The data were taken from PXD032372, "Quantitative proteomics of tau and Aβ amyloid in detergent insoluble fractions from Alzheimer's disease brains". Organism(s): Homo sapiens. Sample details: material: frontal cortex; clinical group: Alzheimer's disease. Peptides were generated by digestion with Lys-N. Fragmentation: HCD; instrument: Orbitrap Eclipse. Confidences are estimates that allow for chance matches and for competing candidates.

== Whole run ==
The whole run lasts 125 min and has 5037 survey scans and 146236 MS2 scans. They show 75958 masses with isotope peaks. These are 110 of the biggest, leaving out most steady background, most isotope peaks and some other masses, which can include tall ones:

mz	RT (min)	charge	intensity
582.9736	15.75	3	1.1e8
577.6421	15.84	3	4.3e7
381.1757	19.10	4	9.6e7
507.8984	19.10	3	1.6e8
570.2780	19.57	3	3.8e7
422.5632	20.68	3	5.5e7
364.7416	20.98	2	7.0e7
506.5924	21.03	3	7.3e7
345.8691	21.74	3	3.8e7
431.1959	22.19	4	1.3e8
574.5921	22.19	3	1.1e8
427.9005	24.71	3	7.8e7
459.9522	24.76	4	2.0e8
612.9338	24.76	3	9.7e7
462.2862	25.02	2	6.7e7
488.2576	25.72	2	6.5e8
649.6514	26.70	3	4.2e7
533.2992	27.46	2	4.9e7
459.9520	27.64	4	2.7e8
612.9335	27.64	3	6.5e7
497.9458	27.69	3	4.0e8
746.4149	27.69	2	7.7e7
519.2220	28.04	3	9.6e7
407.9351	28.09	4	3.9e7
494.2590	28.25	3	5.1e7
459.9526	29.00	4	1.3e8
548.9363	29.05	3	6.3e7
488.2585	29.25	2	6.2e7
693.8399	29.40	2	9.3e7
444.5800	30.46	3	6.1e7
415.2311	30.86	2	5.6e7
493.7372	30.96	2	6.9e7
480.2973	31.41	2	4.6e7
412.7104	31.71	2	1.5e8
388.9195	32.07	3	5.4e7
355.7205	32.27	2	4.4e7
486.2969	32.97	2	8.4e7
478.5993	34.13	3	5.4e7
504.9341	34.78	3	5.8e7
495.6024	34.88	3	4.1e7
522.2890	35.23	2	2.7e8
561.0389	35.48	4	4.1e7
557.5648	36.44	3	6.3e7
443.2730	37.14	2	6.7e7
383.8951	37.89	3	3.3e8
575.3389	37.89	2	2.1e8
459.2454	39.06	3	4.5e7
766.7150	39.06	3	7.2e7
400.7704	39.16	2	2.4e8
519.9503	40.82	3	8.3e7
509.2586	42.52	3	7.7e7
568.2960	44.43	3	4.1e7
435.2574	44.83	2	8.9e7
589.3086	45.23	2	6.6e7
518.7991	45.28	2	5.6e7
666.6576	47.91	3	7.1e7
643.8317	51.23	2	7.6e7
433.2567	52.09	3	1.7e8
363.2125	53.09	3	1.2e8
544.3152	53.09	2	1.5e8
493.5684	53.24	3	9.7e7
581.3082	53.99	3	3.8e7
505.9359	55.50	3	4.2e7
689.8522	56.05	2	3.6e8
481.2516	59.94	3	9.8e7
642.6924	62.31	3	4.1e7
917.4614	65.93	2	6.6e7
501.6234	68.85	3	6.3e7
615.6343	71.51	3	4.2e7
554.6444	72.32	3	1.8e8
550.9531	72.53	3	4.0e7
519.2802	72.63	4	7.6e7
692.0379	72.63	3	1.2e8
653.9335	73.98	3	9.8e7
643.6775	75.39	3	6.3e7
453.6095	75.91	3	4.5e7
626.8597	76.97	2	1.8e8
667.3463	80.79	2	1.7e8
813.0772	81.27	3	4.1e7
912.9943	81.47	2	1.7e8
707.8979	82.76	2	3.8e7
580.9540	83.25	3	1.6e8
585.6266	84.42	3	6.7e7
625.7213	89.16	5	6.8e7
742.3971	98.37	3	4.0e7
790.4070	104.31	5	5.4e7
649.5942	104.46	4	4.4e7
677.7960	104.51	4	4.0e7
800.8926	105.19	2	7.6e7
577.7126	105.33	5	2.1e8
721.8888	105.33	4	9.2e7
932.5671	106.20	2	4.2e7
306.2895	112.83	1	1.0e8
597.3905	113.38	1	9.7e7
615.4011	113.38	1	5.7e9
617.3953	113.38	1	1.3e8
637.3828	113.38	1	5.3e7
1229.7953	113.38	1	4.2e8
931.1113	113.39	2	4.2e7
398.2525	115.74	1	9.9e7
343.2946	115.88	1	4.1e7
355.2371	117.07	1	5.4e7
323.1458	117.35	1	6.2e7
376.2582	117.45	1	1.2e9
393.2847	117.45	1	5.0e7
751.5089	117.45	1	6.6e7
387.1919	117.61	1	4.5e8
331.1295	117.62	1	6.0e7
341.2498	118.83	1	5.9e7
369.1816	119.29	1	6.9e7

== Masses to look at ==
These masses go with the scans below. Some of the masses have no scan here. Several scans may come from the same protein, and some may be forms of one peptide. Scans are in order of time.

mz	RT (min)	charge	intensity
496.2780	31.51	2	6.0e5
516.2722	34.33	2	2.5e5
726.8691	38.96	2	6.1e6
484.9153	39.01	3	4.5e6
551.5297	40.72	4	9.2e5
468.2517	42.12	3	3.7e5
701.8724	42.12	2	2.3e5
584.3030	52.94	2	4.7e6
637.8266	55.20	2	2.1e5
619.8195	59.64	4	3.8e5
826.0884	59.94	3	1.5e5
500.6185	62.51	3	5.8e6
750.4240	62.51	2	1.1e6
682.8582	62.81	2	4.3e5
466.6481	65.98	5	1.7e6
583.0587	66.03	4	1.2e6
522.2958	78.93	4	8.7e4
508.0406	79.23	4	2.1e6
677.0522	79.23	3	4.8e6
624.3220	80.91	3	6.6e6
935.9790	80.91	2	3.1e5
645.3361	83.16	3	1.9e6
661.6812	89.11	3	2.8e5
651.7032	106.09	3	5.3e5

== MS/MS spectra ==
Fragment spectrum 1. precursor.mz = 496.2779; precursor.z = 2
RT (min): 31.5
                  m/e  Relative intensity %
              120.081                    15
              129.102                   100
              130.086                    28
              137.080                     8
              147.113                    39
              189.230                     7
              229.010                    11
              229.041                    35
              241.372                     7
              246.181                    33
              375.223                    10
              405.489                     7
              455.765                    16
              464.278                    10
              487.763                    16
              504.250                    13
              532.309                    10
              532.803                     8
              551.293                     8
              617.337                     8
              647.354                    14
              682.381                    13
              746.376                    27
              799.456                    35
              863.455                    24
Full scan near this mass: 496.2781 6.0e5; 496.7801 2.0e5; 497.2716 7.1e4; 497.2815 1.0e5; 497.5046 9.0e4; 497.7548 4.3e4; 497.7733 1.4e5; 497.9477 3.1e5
Candidates, best first: {"KDM[Oxidation]LLEVK": "99%"}
From: Hexokinase-1 (HK1, P19367)
Peaks accounted for: 129.10 = y1-H2O | 130.09 = y1-NH3 | 147.11 = y1 | 246.18 = y2 | 375.22 = y3 | 464.28 = p-CH4SO++ | 487.76 = p-NH3++ | 504.25 = b4 | 617.34 = b5 | 682.38 = b6-CH4SO | 746.38 = b6 | 799.46 = y7-CH4SO | 863.46 = y7

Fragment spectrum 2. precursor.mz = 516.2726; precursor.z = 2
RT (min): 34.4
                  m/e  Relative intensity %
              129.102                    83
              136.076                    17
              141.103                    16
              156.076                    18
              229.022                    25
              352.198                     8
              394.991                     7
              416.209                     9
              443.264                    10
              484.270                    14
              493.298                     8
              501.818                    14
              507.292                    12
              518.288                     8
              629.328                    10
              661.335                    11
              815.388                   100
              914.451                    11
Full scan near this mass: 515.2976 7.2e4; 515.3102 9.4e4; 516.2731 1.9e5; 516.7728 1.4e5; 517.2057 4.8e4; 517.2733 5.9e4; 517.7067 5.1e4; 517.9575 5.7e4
Candidates, best first: {"KASGVEGADVV": "90%"}
From: Hexokinase-1 (HK1, P19367)
Peaks accounted for: 443.26 = b5 | 629.33 = b7 | 815.39 = b9 | 914.45 = b10

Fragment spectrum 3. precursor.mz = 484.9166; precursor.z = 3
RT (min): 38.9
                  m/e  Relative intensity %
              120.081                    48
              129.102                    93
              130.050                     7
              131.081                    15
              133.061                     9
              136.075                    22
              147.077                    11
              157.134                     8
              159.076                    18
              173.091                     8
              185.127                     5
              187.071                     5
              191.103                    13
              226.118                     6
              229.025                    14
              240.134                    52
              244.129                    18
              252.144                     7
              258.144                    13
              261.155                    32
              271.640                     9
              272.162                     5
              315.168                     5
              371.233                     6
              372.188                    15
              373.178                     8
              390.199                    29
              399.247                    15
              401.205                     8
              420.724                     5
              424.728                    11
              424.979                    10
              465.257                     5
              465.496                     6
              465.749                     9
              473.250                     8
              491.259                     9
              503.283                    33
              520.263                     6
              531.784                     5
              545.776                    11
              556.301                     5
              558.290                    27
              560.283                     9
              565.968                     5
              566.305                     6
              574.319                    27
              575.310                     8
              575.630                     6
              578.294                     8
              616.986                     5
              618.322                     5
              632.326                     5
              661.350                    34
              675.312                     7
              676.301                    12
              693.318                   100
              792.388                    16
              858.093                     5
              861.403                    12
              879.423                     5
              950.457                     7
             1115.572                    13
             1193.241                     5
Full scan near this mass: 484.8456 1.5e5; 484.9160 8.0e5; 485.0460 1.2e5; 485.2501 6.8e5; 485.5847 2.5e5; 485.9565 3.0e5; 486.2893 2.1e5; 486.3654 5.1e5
Candidates, best first: {"KFNTSDVSAIEKN": "99%"}
From: Hexokinase-1 (HK1, P19367)
Peaks accounted for: 120.08 = imm. F | 131.08 = y2++ | 133.06 = y1 | 157.13 = internal AI-CO | 159.08 = internal SA | 185.13 = internal AI | 240.13 = internal EK-H2O | 244.13 = y2-NH3 | 252.14 = y4++ | 258.14 = internal EK | 261.16 = y2 | 272.16 = internal SAI | 372.19 = y3-H2O | 373.18 = y3-NH3 | 390.20 = y3 | 401.21 = internal SAIE | 473.25 = b4-H2O | 491.26 = b4 | 503.28 = y4 | 556.30 = y5-H2O | 560.28 = b5-H2O | 574.32 = y5 | 578.29 = b5 | 661.35 = y6 | 675.31 = b6-H2O | 676.30 = b6-NH3 | 693.32 = b6 | 792.39 = b7 | 861.40 = b8-H2O | 879.42 = b8 | 950.46 = b9

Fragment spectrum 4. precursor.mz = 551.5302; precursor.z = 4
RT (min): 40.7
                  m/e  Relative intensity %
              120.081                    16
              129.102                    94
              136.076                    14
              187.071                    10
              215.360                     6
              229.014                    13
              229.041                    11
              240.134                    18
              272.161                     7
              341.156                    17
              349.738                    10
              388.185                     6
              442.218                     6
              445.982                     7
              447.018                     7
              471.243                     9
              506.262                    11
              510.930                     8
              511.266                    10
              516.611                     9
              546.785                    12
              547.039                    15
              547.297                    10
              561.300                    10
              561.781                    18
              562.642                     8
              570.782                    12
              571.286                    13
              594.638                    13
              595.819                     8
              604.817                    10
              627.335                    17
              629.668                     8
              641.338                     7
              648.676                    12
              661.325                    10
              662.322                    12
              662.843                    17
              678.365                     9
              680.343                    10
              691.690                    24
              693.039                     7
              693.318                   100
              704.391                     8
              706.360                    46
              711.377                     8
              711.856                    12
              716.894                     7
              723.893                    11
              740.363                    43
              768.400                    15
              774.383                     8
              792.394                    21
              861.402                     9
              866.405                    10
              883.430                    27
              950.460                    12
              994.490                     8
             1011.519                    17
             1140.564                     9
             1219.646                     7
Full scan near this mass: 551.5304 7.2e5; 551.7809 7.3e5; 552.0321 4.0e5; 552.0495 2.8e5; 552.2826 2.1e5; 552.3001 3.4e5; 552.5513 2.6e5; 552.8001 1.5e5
Relative to scan 3, the neutral mass is about 750.36 Da heavier. The peaks in common include scan 3's b6, b7 and b9. Shifted by that mass, divided by the ion's charge: scan 3's y1 to 883.43 (y8 here), y2 to 1011.52 (y9 here), y2++ to 506.26 (y9++ here), y3 to 1140.56 (y10 here), y4++ to 627.34 (y11++ here).
Candidates, best first: {"KFNTSDVSAIEKN[Deamidated]KEGLHNA": "98%"}
From: Hexokinase-1 (HK1, P19367)
Peaks accounted for: 120.08 = imm. F | 187.07 = y2-NH3 | 272.16 = internal SAI | 341.16 = y3 | 388.19 = b7-NH3++ | 442.22 = y8++ | 471.24 = y13+++ | 506.26 = y9++ | 511.27 = y5 | 561.78 = y10-H2O++ | 570.78 = y10++ | 571.29 = y10++ 13C | 627.34 = y11++ | 662.84 = y12++ | 693.32 = b6 | 706.36 = y13++ | 768.40 = y7 | 774.38 = b7-H2O | 792.39 = b7 | 861.40 = b8-H2O | 866.41 = y8-NH3 | 883.43 = y8 | 950.46 = b9 | 994.49 = y9-NH3 | 1011.52 = y9 | 1140.56 = y10

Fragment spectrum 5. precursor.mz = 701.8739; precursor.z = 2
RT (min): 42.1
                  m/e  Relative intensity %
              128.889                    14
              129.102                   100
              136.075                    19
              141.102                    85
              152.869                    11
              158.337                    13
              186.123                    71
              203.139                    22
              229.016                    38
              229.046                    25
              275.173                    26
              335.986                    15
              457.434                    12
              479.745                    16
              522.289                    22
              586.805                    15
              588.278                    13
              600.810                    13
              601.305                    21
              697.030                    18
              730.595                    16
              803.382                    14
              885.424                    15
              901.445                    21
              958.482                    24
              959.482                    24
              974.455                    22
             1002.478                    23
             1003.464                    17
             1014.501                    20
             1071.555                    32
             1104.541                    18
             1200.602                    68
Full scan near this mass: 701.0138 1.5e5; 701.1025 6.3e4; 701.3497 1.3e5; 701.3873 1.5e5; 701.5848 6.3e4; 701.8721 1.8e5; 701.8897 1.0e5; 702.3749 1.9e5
Candidates, best first: {"KKLQEESDLELA": "90%"}
From: Eukaryotic translation initiation factor 3 subunit J (EIF3J, O75822)
Peaks accounted for: 203.14 = y2 | 479.75 = b8++ | 600.81 = b10++ | 958.48 = b8 | 959.48 = b8 13C | 1071.56 = b9 | 1200.60 = b10

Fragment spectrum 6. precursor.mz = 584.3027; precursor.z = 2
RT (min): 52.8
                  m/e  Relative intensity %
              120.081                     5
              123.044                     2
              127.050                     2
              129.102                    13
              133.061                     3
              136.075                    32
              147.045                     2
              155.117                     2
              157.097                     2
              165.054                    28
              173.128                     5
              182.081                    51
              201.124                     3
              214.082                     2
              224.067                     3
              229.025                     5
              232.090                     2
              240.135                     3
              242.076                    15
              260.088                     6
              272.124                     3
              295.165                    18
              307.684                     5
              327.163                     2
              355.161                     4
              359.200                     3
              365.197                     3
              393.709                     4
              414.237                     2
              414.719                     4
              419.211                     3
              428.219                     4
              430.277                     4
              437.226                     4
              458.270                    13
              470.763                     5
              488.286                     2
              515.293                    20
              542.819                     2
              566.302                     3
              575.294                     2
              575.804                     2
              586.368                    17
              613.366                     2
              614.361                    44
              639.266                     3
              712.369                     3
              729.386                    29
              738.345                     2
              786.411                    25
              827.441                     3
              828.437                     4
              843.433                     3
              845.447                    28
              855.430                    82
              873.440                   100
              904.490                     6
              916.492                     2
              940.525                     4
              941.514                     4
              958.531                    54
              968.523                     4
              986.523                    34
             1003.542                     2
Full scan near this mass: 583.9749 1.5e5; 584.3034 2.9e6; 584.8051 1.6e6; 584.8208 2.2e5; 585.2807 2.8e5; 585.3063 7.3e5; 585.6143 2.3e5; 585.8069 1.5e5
Candidates, best first: {"RTTVGVDGSLY": "99%"}
From: Hexokinase-1 (HK1, P19367)
Peaks accounted for: 129.10 = internal VG-CO | 136.08 = imm. Y | 157.10 = internal VG | 173.13 = internal TV-CO | 182.08 = y1 | 201.12 = internal TV | 242.08 = internal DGS-H2O | 260.09 = internal DGS | 272.12 = internal GVD | 295.17 = y2 | 307.68 = b6++ | 359.20 = b3 | 365.20 = b7++ | 393.71 = b8++ | 428.22 = b9-H2O++ | 430.28 = a4 | 437.23 = b9++ | 458.27 = b4 | 515.29 = b5 | 575.29 = p-H2O++ | 586.37 = a6 | 614.36 = b6 | 729.39 = b7 | 786.41 = b8 | 845.45 = a9 | 855.43 = b9-H2O | 873.44 = b9 | 958.53 = a10 | 986.52 = b10

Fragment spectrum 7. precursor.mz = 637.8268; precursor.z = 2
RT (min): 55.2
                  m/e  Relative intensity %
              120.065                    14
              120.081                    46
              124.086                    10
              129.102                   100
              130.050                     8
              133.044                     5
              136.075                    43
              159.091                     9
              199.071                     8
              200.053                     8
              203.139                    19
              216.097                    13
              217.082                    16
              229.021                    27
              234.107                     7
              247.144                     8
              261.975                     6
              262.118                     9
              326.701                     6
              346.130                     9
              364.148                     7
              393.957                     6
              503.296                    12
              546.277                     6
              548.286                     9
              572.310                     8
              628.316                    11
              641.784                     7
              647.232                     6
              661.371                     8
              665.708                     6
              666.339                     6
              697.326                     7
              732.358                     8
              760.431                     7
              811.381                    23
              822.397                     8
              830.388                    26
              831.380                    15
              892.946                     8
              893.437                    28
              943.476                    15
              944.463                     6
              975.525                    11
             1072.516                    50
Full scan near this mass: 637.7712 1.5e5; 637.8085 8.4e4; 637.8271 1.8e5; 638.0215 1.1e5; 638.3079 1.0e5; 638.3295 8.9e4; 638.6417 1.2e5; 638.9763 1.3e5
Relative to scan 5, the neutral mass is about 128.09 Da lighter. Shared peaks include that scan's y2. Shifted by that mass: that scan's b8 to 830.39 (b7 here), b9 to 943.48 (b8 here), b10 to 1072.52 (b9 here).
Candidates, best first: {"KLQEESDLELA": "90%"}
From: Eukaryotic translation initiation factor 3 subunit J (EIF3J, O75822)
Peaks accounted for: 203.14 = y2 | 830.39 = b7 | 943.48 = b8 | 1072.52 = b9

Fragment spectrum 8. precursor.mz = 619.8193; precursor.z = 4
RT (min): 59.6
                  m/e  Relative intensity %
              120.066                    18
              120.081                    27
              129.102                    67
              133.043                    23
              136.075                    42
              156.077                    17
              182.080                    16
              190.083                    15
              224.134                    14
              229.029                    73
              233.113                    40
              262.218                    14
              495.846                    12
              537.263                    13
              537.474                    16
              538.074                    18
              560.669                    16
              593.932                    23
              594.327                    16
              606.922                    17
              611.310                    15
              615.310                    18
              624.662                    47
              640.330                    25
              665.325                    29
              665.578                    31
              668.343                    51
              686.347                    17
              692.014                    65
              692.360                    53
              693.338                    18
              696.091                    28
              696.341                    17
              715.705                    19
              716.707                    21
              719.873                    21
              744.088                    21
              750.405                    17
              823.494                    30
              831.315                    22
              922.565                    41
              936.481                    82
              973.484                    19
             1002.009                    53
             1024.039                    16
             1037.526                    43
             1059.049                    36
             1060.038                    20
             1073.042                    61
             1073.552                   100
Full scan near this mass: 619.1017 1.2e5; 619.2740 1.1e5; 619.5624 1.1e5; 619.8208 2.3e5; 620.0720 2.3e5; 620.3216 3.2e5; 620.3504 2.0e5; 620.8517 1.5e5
Candidates, best first: {"KTVC[Carbamidomethyl]GVVSRRAAQLC[Carbamidomethyl]GAGMAAVVD": "90%"}
From: Hexokinase-1 (HK1, P19367)
Peaks accounted for: 133.04 = imm. C(cam) | 233.11 = y2 | 611.31 = y18+++ | 615.31 = p-H2O++++ | 624.66 = b18+++ | 668.34 = b19+++ | 692.01 = b20+++ | 715.71 = b21+++ | 936.48 = b18++ | 1002.01 = b19++ | 1037.53 = b20++ | 1073.04 = b21++ | 1073.55 = b21++ 13C

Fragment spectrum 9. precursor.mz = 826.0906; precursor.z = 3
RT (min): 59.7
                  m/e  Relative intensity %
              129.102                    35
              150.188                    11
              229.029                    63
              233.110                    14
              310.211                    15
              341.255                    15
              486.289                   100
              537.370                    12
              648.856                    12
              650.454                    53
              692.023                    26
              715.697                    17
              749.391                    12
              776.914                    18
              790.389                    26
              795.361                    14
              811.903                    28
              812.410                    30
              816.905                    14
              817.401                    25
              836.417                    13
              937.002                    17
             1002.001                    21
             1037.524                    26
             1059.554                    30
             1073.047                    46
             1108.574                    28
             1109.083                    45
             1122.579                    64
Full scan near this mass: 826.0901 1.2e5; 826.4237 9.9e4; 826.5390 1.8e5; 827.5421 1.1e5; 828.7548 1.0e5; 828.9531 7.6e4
Same neutral mass as scan 8, in a different charge state and at about the same time. Recurring here: scan 8's b19++, b20++, b21++ and y2.
Candidates, best first: {"KTVC[Carbamidomethyl]GVVSRRAAQLC[Carbamidomethyl]GAGMAAVVD": "60%"}
From: Hexokinase-1 (HK1, P19367), if the peptide is right
Peaks accounted for: 233.11 = y2 | 790.39 = y9 | 1002.00 = b19++ | 1037.52 = b20++ | 1073.05 = b21++ | 1122.58 = b22++

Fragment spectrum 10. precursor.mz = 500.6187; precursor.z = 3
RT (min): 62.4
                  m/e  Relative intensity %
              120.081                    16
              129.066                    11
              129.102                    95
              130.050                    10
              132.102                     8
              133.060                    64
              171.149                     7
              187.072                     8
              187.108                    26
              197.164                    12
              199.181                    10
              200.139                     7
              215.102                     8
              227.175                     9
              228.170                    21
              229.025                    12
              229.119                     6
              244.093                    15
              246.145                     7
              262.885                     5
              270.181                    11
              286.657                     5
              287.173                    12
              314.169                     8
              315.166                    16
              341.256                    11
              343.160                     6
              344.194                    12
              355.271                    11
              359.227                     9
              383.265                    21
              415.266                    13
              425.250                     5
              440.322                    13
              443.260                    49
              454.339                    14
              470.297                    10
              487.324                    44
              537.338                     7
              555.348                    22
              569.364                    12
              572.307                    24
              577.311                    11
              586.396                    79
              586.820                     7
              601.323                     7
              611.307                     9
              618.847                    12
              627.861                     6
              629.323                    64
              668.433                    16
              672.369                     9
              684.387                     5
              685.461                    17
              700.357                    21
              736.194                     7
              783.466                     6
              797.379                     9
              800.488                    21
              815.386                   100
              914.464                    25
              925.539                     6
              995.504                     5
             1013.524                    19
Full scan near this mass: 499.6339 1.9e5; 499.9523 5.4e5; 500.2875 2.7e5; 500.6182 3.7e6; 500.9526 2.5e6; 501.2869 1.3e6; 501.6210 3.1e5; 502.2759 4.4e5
Compared with scan 2, the neutral mass is about 468.30 Da heavier. The peaks in common include that scan's b5, b7, b9 and b10.
Candidates, best first: {"KASGVEGADVVKLLN": "99%"}
From: Hexokinase-1 (HK1, P19367)
Peaks accounted for: 129.07 = internal GA | 133.06 = y1 | 187.07 = internal EG | 187.11 = internal DV-CO | 199.18 = internal LL-CO | 200.14 = b2 | 215.10 = internal DV | 227.18 = internal LL | 228.17 = internal VK | 229.12 = y2-NH3 | 244.09 = internal GAD | 246.15 = y2 | 286.66 = b6++ | 287.17 = b3 | 314.17 = internal DVV | 315.17 = b7++ | 341.26 = internal VKL | 343.16 = internal GVEG | 344.19 = b4 | 355.27 = internal KLL | 359.23 = y3 | 415.27 = a5 | 425.25 = b5-H2O | 440.32 = internal VVKL | 443.26 = b5 | 454.34 = internal VKLL | 470.30 = y4-NH3 | 487.32 = y4 | 569.36 = y5-NH3 | 572.31 = b6 | 586.40 = y5 | 611.31 = b7-H2O | 618.85 = b13-H2O++ | 627.86 = b13++ | 629.32 = b7 | 668.43 = y6-NH3 | 672.37 = a8 | 684.39 = b14++ | 685.46 = y6 | 700.36 = b8 | 783.47 = y7-NH3 | 797.38 = b9-H2O | 800.49 = y7 | 815.39 = b9 | 914.46 = b10 | 995.50 = b11-H2O | 1013.52 = b11

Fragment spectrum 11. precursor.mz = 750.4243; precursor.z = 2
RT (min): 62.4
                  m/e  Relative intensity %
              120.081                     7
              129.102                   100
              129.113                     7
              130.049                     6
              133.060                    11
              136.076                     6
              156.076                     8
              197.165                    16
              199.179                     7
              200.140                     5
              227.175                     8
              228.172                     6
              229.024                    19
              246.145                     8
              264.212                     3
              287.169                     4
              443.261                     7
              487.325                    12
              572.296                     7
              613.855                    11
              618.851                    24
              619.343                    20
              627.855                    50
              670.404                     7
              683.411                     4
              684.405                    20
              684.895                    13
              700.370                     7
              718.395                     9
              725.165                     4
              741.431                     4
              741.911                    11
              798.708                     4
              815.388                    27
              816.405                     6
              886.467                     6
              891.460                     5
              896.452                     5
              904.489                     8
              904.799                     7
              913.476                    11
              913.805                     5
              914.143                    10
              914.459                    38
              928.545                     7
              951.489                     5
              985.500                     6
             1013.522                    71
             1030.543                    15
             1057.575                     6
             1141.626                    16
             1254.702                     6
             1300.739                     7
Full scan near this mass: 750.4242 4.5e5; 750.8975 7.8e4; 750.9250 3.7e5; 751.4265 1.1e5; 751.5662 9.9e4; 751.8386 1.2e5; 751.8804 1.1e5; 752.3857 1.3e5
Same neutral mass as scan 10, at another charge and at about the same time. Recurring here: that scan's b8, b9, b10, b11, b13++, y1, y2 and y4.
Candidates, best first: {"KASGVEGADVVKLLN": "99%"}
From: Hexokinase-1 (HK1, P19367)
Peaks accounted for: 133.06 = y1 | 199.18 = internal LL-CO | 200.14 = b2 | 227.18 = internal LL | 228.17 = internal VK | 246.15 = y2 | 287.17 = b3 | 443.26 = b5 | 487.33 = y4 | 572.30 = b6 | 618.85 = b13-H2O++ | 619.34 = b13-NH3++ | 627.86 = b13++ | 684.41 = b14++ | 700.37 = b8 | 741.43 = p-H2O++ | 741.91 = p-NH3++ | 815.39 = b9 | 886.47 = a10 | 896.45 = b10-H2O | 914.46 = b10 | 928.55 = y9 | 1013.52 = b11 | 1057.58 = y10 | 1141.63 = b12 | 1254.70 = b13

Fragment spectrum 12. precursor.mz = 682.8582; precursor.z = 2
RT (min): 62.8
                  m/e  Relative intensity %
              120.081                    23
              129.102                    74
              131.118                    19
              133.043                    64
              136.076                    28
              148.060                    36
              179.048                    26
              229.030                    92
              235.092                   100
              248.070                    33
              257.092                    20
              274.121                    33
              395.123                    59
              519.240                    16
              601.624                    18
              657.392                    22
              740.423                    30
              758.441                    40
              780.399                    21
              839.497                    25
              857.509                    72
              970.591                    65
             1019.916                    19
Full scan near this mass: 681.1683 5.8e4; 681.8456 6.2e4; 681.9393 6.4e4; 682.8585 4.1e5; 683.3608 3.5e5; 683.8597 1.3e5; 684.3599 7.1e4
Candidates, best first: {"KITNSLTVLC[Carbamidomethyl]SE": "99%"}
From: Eukaryotic translation initiation factor 3 subunit J (EIF3J, O75822)
Peaks accounted for: 133.04 = imm. C(cam) | 148.06 = y1 | 235.09 = y2 | 248.07 = internal C[Carbamidomethyl]S | 274.12 = internal LC[Carbamidomethyl] | 395.12 = y3 | 657.39 = b6 | 740.42 = b7-H2O | 758.44 = b7 | 839.50 = b8-H2O | 857.51 = b8 | 970.59 = b9

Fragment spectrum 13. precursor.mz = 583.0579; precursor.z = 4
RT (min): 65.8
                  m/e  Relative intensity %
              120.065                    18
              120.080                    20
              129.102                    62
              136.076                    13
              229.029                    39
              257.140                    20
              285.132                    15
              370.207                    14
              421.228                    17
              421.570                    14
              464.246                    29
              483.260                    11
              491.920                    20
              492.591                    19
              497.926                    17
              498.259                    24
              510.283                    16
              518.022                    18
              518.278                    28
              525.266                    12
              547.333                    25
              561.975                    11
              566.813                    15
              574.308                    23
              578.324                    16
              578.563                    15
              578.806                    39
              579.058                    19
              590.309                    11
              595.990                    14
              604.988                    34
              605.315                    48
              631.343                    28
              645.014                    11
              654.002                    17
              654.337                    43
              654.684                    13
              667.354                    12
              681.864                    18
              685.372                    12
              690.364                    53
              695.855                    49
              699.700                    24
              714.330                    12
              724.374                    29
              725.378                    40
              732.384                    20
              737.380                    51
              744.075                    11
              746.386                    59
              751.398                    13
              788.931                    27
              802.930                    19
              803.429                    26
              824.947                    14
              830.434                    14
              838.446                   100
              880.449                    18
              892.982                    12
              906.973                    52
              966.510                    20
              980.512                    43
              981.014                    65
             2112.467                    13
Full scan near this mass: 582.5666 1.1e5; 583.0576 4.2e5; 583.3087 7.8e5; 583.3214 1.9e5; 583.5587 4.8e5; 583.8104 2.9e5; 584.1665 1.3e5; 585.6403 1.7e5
Candidates, best first: {"RLAEQHRQIEETLAHFHLT": "99%"}
From: Hexokinase-1 (HK1, P19367)
Peaks accounted for: 120.07 = y1 | 120.08 = imm. F | 257.14 = internal HF-CO | 285.13 = internal HF | 370.21 = y3 | 421.23 = b10+++ | 464.25 = b11+++ | 497.93 = b12+++ | 498.26 = b12+++ 13C | 510.28 = b8++ | 566.81 = b9++ | 578.56 = p-H2O++++ | 578.81 = p-NH3++++ | 579.06 = p-NH3++++ 13C | 604.99 = b15+++ | 631.34 = b10++ | 654.00 = b16+++ | 654.34 = y5 | 695.86 = b11++ | 699.70 = b17+++ | 725.38 = y6 | 737.38 = b18+++ | 746.39 = b12++ | 788.93 = y13-H2O++ | 802.93 = b13++ | 803.43 = b13++ 13C | 838.45 = y7 | 906.97 = b15++ | 980.51 = b16++ | 981.01 = b16++ 13C

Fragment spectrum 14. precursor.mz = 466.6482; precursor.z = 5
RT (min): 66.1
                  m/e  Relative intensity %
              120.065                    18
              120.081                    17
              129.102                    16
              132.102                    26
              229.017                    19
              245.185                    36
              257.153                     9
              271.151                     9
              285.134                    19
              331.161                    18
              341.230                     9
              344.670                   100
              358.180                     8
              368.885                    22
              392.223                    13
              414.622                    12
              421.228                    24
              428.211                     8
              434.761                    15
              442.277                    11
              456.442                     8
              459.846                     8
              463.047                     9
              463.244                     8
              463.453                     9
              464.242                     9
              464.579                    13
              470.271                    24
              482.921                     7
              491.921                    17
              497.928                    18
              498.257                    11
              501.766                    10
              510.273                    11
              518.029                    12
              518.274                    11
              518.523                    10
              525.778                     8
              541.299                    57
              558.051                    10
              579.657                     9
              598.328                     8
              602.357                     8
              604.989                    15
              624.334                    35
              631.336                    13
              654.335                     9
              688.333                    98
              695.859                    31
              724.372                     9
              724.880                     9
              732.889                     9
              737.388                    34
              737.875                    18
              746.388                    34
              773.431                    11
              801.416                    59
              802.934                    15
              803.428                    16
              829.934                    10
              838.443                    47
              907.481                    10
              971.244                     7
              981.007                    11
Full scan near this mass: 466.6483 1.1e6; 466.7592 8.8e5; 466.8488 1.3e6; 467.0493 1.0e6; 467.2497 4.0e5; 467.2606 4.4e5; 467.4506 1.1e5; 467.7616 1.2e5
The same neutral mass as scan 13, at another charge and at about the same time. Recurring here: that scan's b12++, b12+++, b13++, b15+++, b18+++, y1, y5 and y7.
Candidates, best first: {"RLAEQHRQIEETLAHFHLT": "99%"}
From: Hexokinase-1 (HK1, P19367)
Peaks accounted for: 120.07 = y1 | 120.08 = imm. F | 341.23 = b3 | 421.23 = b10+++ | 442.28 = a4 | 463.05 = p-H2O^5 | 463.24 = p-NH3^5 | 464.24 = b11+++ | 464.58 = b11+++ 13C | 470.27 = b4 | 497.93 = b12+++ | 501.77 = b8-NH3++ | 510.27 = b8++ | 525.78 = y9-H2O++ | 598.33 = b5 | 604.99 = b15+++ | 631.34 = b10++ | 654.34 = y5 | 695.86 = b11++ | 737.39 = b18+++ | 737.88 = b12-NH3++ | 746.39 = b12++ | 802.93 = b13++ | 803.43 = b13++ 13C | 829.93 = b14-NH3++ | 838.44 = y7

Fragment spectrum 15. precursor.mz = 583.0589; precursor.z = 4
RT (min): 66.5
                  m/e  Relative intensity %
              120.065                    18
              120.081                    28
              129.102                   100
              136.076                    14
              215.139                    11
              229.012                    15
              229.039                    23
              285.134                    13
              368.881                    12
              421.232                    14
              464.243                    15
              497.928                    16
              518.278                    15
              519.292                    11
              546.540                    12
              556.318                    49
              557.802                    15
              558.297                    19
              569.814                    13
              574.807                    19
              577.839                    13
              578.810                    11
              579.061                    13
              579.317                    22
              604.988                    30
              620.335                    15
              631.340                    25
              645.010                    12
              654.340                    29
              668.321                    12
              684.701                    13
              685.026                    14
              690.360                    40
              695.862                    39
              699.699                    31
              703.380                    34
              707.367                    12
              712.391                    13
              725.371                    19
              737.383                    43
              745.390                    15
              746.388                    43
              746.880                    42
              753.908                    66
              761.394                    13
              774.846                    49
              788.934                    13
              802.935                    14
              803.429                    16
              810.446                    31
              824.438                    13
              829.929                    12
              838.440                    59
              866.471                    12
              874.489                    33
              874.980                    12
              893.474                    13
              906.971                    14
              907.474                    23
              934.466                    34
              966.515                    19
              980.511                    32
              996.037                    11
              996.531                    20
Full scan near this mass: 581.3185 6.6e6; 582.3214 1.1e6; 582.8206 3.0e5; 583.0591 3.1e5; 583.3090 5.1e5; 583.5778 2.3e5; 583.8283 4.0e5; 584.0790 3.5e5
Same neutral mass as scan 14, in a different charge state and at about the same time. Shared peaks include scan 14's b11+++, b12++, b12+++, b13++, b15+++, b18+++, y1 and y5.
Candidates, best first: {"RLAEQHRQIEETLAHFHLT": "99%"}
From: Hexokinase-1 (HK1, P19367)
Peaks accounted for: 120.07 = y1 | 120.08 = imm. F | 215.14 = y2-H2O | 421.23 = b10+++ | 464.24 = b11+++ | 497.93 = b12+++ | 558.30 = b9-NH3++ | 578.81 = p-NH3++++ | 579.06 = p-NH3++++ 13C | 579.32 = p-NH3++++ 13C2 | 604.99 = b15+++ | 631.34 = b10++ | 654.34 = y5 | 695.86 = b11++ | 699.70 = b17+++ | 707.37 = y6-H2O | 725.37 = y6 | 737.38 = b18+++ | 746.39 = b12++ | 802.94 = b13++ | 829.93 = b14-NH3++ | 838.44 = b14++ | 906.97 = b15++ | 907.47 = b15++ 13C | 980.51 = b16++

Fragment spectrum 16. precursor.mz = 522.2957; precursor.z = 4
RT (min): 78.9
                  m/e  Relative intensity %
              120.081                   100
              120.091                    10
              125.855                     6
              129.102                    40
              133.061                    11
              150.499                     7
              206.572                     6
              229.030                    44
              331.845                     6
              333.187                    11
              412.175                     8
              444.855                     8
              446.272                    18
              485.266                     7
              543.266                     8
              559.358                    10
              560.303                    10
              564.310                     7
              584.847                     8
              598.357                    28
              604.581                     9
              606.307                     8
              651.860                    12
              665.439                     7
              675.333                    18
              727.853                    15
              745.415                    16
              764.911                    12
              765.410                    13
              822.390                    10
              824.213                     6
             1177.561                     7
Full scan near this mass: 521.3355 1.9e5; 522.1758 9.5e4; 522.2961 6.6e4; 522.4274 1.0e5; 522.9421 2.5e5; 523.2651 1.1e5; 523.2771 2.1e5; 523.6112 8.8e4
Candidates, best first: {"KE[Carbamidomethyl]GLLFEGRITPELLTRG": "30%", "[Carbamidomethyl]-KEGLLFEGRITPELLTRG": "5%"}
Same sequence; the site is what is uncertain.
From: Hexokinase-1 (HK1, P19367), if the peptide is right
Peaks accounted for, assuming the first: 120.08 = imm. F | 333.19 = y3 | 446.27 = y4 | 485.27 = b4 | 559.36 = y5 | 598.36 = b5 | 745.42 = b6

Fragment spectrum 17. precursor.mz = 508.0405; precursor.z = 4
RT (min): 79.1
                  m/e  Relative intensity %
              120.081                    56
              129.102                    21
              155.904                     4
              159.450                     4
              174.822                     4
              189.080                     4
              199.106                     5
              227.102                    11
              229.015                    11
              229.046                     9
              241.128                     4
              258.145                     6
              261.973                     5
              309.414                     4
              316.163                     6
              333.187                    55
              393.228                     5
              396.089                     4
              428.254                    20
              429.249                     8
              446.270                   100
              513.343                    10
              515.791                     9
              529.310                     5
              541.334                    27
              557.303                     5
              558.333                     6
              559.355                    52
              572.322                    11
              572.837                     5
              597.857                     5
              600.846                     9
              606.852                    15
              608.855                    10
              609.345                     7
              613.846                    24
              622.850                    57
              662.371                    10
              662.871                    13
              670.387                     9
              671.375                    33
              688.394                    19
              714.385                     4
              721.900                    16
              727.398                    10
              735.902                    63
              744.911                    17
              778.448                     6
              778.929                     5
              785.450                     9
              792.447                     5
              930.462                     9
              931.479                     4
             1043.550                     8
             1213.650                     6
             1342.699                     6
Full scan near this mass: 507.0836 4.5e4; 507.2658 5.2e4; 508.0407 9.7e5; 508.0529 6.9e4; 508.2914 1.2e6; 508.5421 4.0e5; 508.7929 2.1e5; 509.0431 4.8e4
Candidates, best first: {"KEGLLFEGRITPELLTRG": "99%"}
From: Hexokinase-1 (HK1, P19367)
Peaks accounted for: 120.08 = imm. F | 199.11 = internal TP | 227.10 = internal PE | 258.15 = b2 | 316.16 = y3-NH3 | 333.19 = y3 | 393.23 = y7++ | 428.25 = b4 | 429.25 = y4-NH3 | 446.27 = y4 | 515.79 = b9++ | 541.33 = b5 | 559.36 = y5 | 572.32 = b10++ | 597.86 = y11-H2O++ | 606.85 = y11++ | 613.85 = b11-H2O++ | 622.85 = b11++ | 662.37 = b12-H2O++ | 662.87 = b12-NH3++ | 670.39 = b6-H2O | 671.38 = b12++ | 688.39 = b6 | 727.40 = b13-NH3++ | 735.90 = b13++ | 744.91 = y13++ | 785.45 = y7 | 792.45 = b14++

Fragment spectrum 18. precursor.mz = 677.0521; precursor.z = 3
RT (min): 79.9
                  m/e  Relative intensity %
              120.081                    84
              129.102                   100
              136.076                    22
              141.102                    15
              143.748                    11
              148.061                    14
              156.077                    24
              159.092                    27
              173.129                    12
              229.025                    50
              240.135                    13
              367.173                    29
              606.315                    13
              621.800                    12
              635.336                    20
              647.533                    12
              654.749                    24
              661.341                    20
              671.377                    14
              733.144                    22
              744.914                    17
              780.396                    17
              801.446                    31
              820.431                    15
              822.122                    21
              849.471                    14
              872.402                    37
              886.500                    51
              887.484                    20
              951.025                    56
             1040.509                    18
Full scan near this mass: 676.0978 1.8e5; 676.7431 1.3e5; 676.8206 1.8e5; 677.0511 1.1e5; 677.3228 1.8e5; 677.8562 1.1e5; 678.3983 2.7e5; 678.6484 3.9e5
Candidates, best first: {"KEGLLFEGRITPELLTRG": "90%"}
From: Hexokinase-1 (HK1, P19367)
Peaks accounted for: 120.08 = imm. F | 240.14 = b2-H2O | 671.38 = b12++ | 744.91 = y13++ | 801.45 = y14++ | 849.47 = y15-NH3++ | 886.50 = y8 | 951.03 = y17++

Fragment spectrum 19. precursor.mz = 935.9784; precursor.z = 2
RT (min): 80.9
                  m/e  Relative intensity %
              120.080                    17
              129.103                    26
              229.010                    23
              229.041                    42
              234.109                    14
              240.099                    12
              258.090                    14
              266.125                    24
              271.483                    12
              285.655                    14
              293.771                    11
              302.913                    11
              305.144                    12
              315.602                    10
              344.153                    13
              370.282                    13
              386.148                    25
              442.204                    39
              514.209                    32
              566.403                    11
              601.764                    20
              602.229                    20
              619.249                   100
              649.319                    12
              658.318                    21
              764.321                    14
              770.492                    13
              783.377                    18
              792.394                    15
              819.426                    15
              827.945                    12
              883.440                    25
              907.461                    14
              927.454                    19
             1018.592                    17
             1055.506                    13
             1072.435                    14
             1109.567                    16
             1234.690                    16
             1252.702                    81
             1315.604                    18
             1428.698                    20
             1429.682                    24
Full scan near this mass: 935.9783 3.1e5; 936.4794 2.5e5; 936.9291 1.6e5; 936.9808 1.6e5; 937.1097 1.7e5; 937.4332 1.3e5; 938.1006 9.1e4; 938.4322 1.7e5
Candidates, best first: {"KKLPVGFTFSFPC[Carbamidomethyl]QQS": "90%"}
From: Hexokinase-1 (HK1, P19367)
Peaks accounted for: 120.08 = imm. F | 234.11 = y2 | 344.15 = y3-H2O | 370.28 = b3 | 386.15 = internal PC[Carbamidomethyl]Q | 514.21 = internal PC[Carbamidomethyl]QQ | 566.40 = b5 | 602.23 = y5-NH3 | 619.25 = y5 | 770.49 = b7 | 819.43 = b14++ | 927.45 = p-NH3++ | 1018.59 = b9 | 1234.69 = b11-H2O | 1252.70 = b11

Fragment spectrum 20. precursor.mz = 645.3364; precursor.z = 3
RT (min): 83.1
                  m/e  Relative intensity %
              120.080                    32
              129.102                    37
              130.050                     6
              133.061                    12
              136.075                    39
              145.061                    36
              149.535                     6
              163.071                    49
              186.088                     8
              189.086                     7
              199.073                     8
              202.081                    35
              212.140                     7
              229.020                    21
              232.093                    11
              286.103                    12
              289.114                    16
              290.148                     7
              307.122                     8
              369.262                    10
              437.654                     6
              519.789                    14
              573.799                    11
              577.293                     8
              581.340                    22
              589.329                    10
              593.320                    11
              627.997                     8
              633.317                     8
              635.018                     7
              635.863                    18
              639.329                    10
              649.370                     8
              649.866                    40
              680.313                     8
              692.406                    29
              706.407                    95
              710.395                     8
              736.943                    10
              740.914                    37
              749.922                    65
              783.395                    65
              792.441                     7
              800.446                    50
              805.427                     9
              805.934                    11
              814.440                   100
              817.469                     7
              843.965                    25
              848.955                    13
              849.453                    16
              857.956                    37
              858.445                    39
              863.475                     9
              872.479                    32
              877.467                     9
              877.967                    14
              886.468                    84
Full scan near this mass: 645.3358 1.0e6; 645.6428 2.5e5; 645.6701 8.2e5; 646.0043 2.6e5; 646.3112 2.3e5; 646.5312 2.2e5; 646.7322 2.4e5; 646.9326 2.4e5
Candidates, best first: {"RLVPDSDVRFLLSESGSG": "99%"}
From: Hexokinase-1 (HK1, P19367)
Peaks accounted for: 120.08 = imm. F | 145.06 = y2-H2O | 163.07 = y2 | 202.08 = y3-H2O | 232.09 = internal SGS | 289.11 = y4-H2O | 307.12 = y4 | 369.26 = b3 | 519.79 = b9++ | 581.34 = b5 | 593.32 = b10++ | 639.33 = p-H2O+++ | 649.87 = b11++ | 706.41 = b12++ | 740.91 = b13-H2O++ | 749.92 = b13++ | 783.40 = b7 | 805.43 = b14-H2O++ | 805.93 = b14-NH3++ | 814.44 = b14++ | 848.96 = b15-H2O++ | 849.45 = b15-NH3++ | 857.96 = b15++ | 877.47 = b16-H2O++ | 877.97 = b16-NH3++ | 886.47 = b16++

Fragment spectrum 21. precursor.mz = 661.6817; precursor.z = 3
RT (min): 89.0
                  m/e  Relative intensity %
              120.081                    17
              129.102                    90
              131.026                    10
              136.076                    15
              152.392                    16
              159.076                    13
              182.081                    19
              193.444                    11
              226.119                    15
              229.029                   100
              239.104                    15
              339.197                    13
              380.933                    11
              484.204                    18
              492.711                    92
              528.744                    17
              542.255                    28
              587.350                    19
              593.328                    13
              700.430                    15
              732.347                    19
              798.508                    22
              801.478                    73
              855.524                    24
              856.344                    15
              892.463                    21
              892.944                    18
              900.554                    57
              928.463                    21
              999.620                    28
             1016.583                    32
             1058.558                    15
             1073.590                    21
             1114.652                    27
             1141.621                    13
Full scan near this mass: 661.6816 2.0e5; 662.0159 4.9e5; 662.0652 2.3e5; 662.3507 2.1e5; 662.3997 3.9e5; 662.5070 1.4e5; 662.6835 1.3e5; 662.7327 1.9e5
Candidates, best first: {"KATDC[Carbamidomethyl]VGHDVVTLLRDAI": "90%"}
From: Hexokinase-1 (HK1, P19367)
Peaks accounted for: 484.20 = b9-NH3++ | 492.71 = b9++ | 542.26 = b10++ | 587.35 = y5 | 700.43 = y6 | 732.35 = b7 | 801.48 = y7 | 892.46 = y16++ | 900.55 = y8 | 999.62 = y9 | 1114.65 = y10

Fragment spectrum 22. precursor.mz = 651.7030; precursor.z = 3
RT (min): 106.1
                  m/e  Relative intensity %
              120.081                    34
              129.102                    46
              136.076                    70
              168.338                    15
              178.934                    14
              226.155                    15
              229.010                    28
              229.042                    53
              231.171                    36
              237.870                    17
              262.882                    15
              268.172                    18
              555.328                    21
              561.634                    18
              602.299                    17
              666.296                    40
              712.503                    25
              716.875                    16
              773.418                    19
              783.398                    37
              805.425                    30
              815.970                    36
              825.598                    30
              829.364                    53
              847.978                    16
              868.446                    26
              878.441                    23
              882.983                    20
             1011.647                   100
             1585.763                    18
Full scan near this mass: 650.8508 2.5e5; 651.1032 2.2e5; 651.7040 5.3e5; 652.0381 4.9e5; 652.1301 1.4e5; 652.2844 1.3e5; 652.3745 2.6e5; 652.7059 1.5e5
Candidates, best first: {"KM[Oxidation]VSGM[Oxidation]YLGELVRLILV": "90%"}
From: Hexokinase-1 (HK1, P19367)
Peaks accounted for: 136.08 = imm. Y | 231.17 = y2 | 602.30 = b6-CH4SO | 666.30 = b6 | 712.50 = y6 | 805.43 = b14++ | 825.60 = y7 | 829.36 = b7 | 878.44 = b8-CH4SO | 1011.65 = y9

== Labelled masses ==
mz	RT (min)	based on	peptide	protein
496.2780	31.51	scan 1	KDM[Oxidation]LLEVK	HK1
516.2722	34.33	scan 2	KASGVEGADVV	HK1
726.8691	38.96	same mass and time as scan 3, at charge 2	KFNTSDVSAIEKN	HK1
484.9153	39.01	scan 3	KFNTSDVSAIEKN	HK1
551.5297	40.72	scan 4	KFNTSDVSAIEKN[Deamidated]KEGLHNA	HK1
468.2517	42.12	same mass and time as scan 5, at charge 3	KKLQEESDLELA	EIF3J
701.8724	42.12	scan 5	KKLQEESDLELA	EIF3J
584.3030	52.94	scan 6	RTTVGVDGSLY	HK1
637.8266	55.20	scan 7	KLQEESDLELA	EIF3J
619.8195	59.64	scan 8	KTVC[Carbamidomethyl]GVVSRRAAQLC[Carbamidomethyl]GAGMAAVVD	HK1
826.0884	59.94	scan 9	KTVC[Carbamidomethyl]GVVSRRAAQLC[Carbamidomethyl]GAGMAAVVD (uncertain)	HK1, if the peptide is right
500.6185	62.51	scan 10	KASGVEGADVVKLLN	HK1
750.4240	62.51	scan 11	KASGVEGADVVKLLN	HK1
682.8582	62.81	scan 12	KITNSLTVLC[Carbamidomethyl]SE	EIF3J
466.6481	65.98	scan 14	RLAEQHRQIEETLAHFHLT	HK1
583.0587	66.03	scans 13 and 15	RLAEQHRQIEETLAHFHLT	HK1
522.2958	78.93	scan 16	KE[Carbamidomethyl]GLLFEGRITPELLTRG (only a guess)	HK1, if the peptide is right
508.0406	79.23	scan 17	KEGLLFEGRITPELLTRG	HK1
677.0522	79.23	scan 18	KEGLLFEGRITPELLTRG	HK1
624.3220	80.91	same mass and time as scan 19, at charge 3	KKLPVGFTFSFPC[Carbamidomethyl]QQS	HK1
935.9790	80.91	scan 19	KKLPVGFTFSFPC[Carbamidomethyl]QQS	HK1
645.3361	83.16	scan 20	RLVPDSDVRFLLSESGSG	HK1
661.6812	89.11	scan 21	KATDC[Carbamidomethyl]VGHDVVTLLRDAI	HK1
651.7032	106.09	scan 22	KM[Oxidation]VSGM[Oxidation]YLGELVRLILV	HK1

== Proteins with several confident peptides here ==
- Scans 1, 2, 3, 4, 6, 8, 10, 11, 13, 14, 15, 17, 18, 19, 20, 21 and 22: 13 peptides of Hexokinase-1 (HK1, P19367). These scans cover residues 146-161, 176-190, 295-311, 315-352, 407-417, 433-450, 462-488, 624-641 and 820-843 of its 917 residues. Scans 9 and 16 may belong here too.
- Scans 5, 7 and 12: 3 peptides of Eukaryotic translation initiation factor 3 subunit J (EIF3J, O75822). These scans cover residues 121-132 and 198-209 of its 258 residues.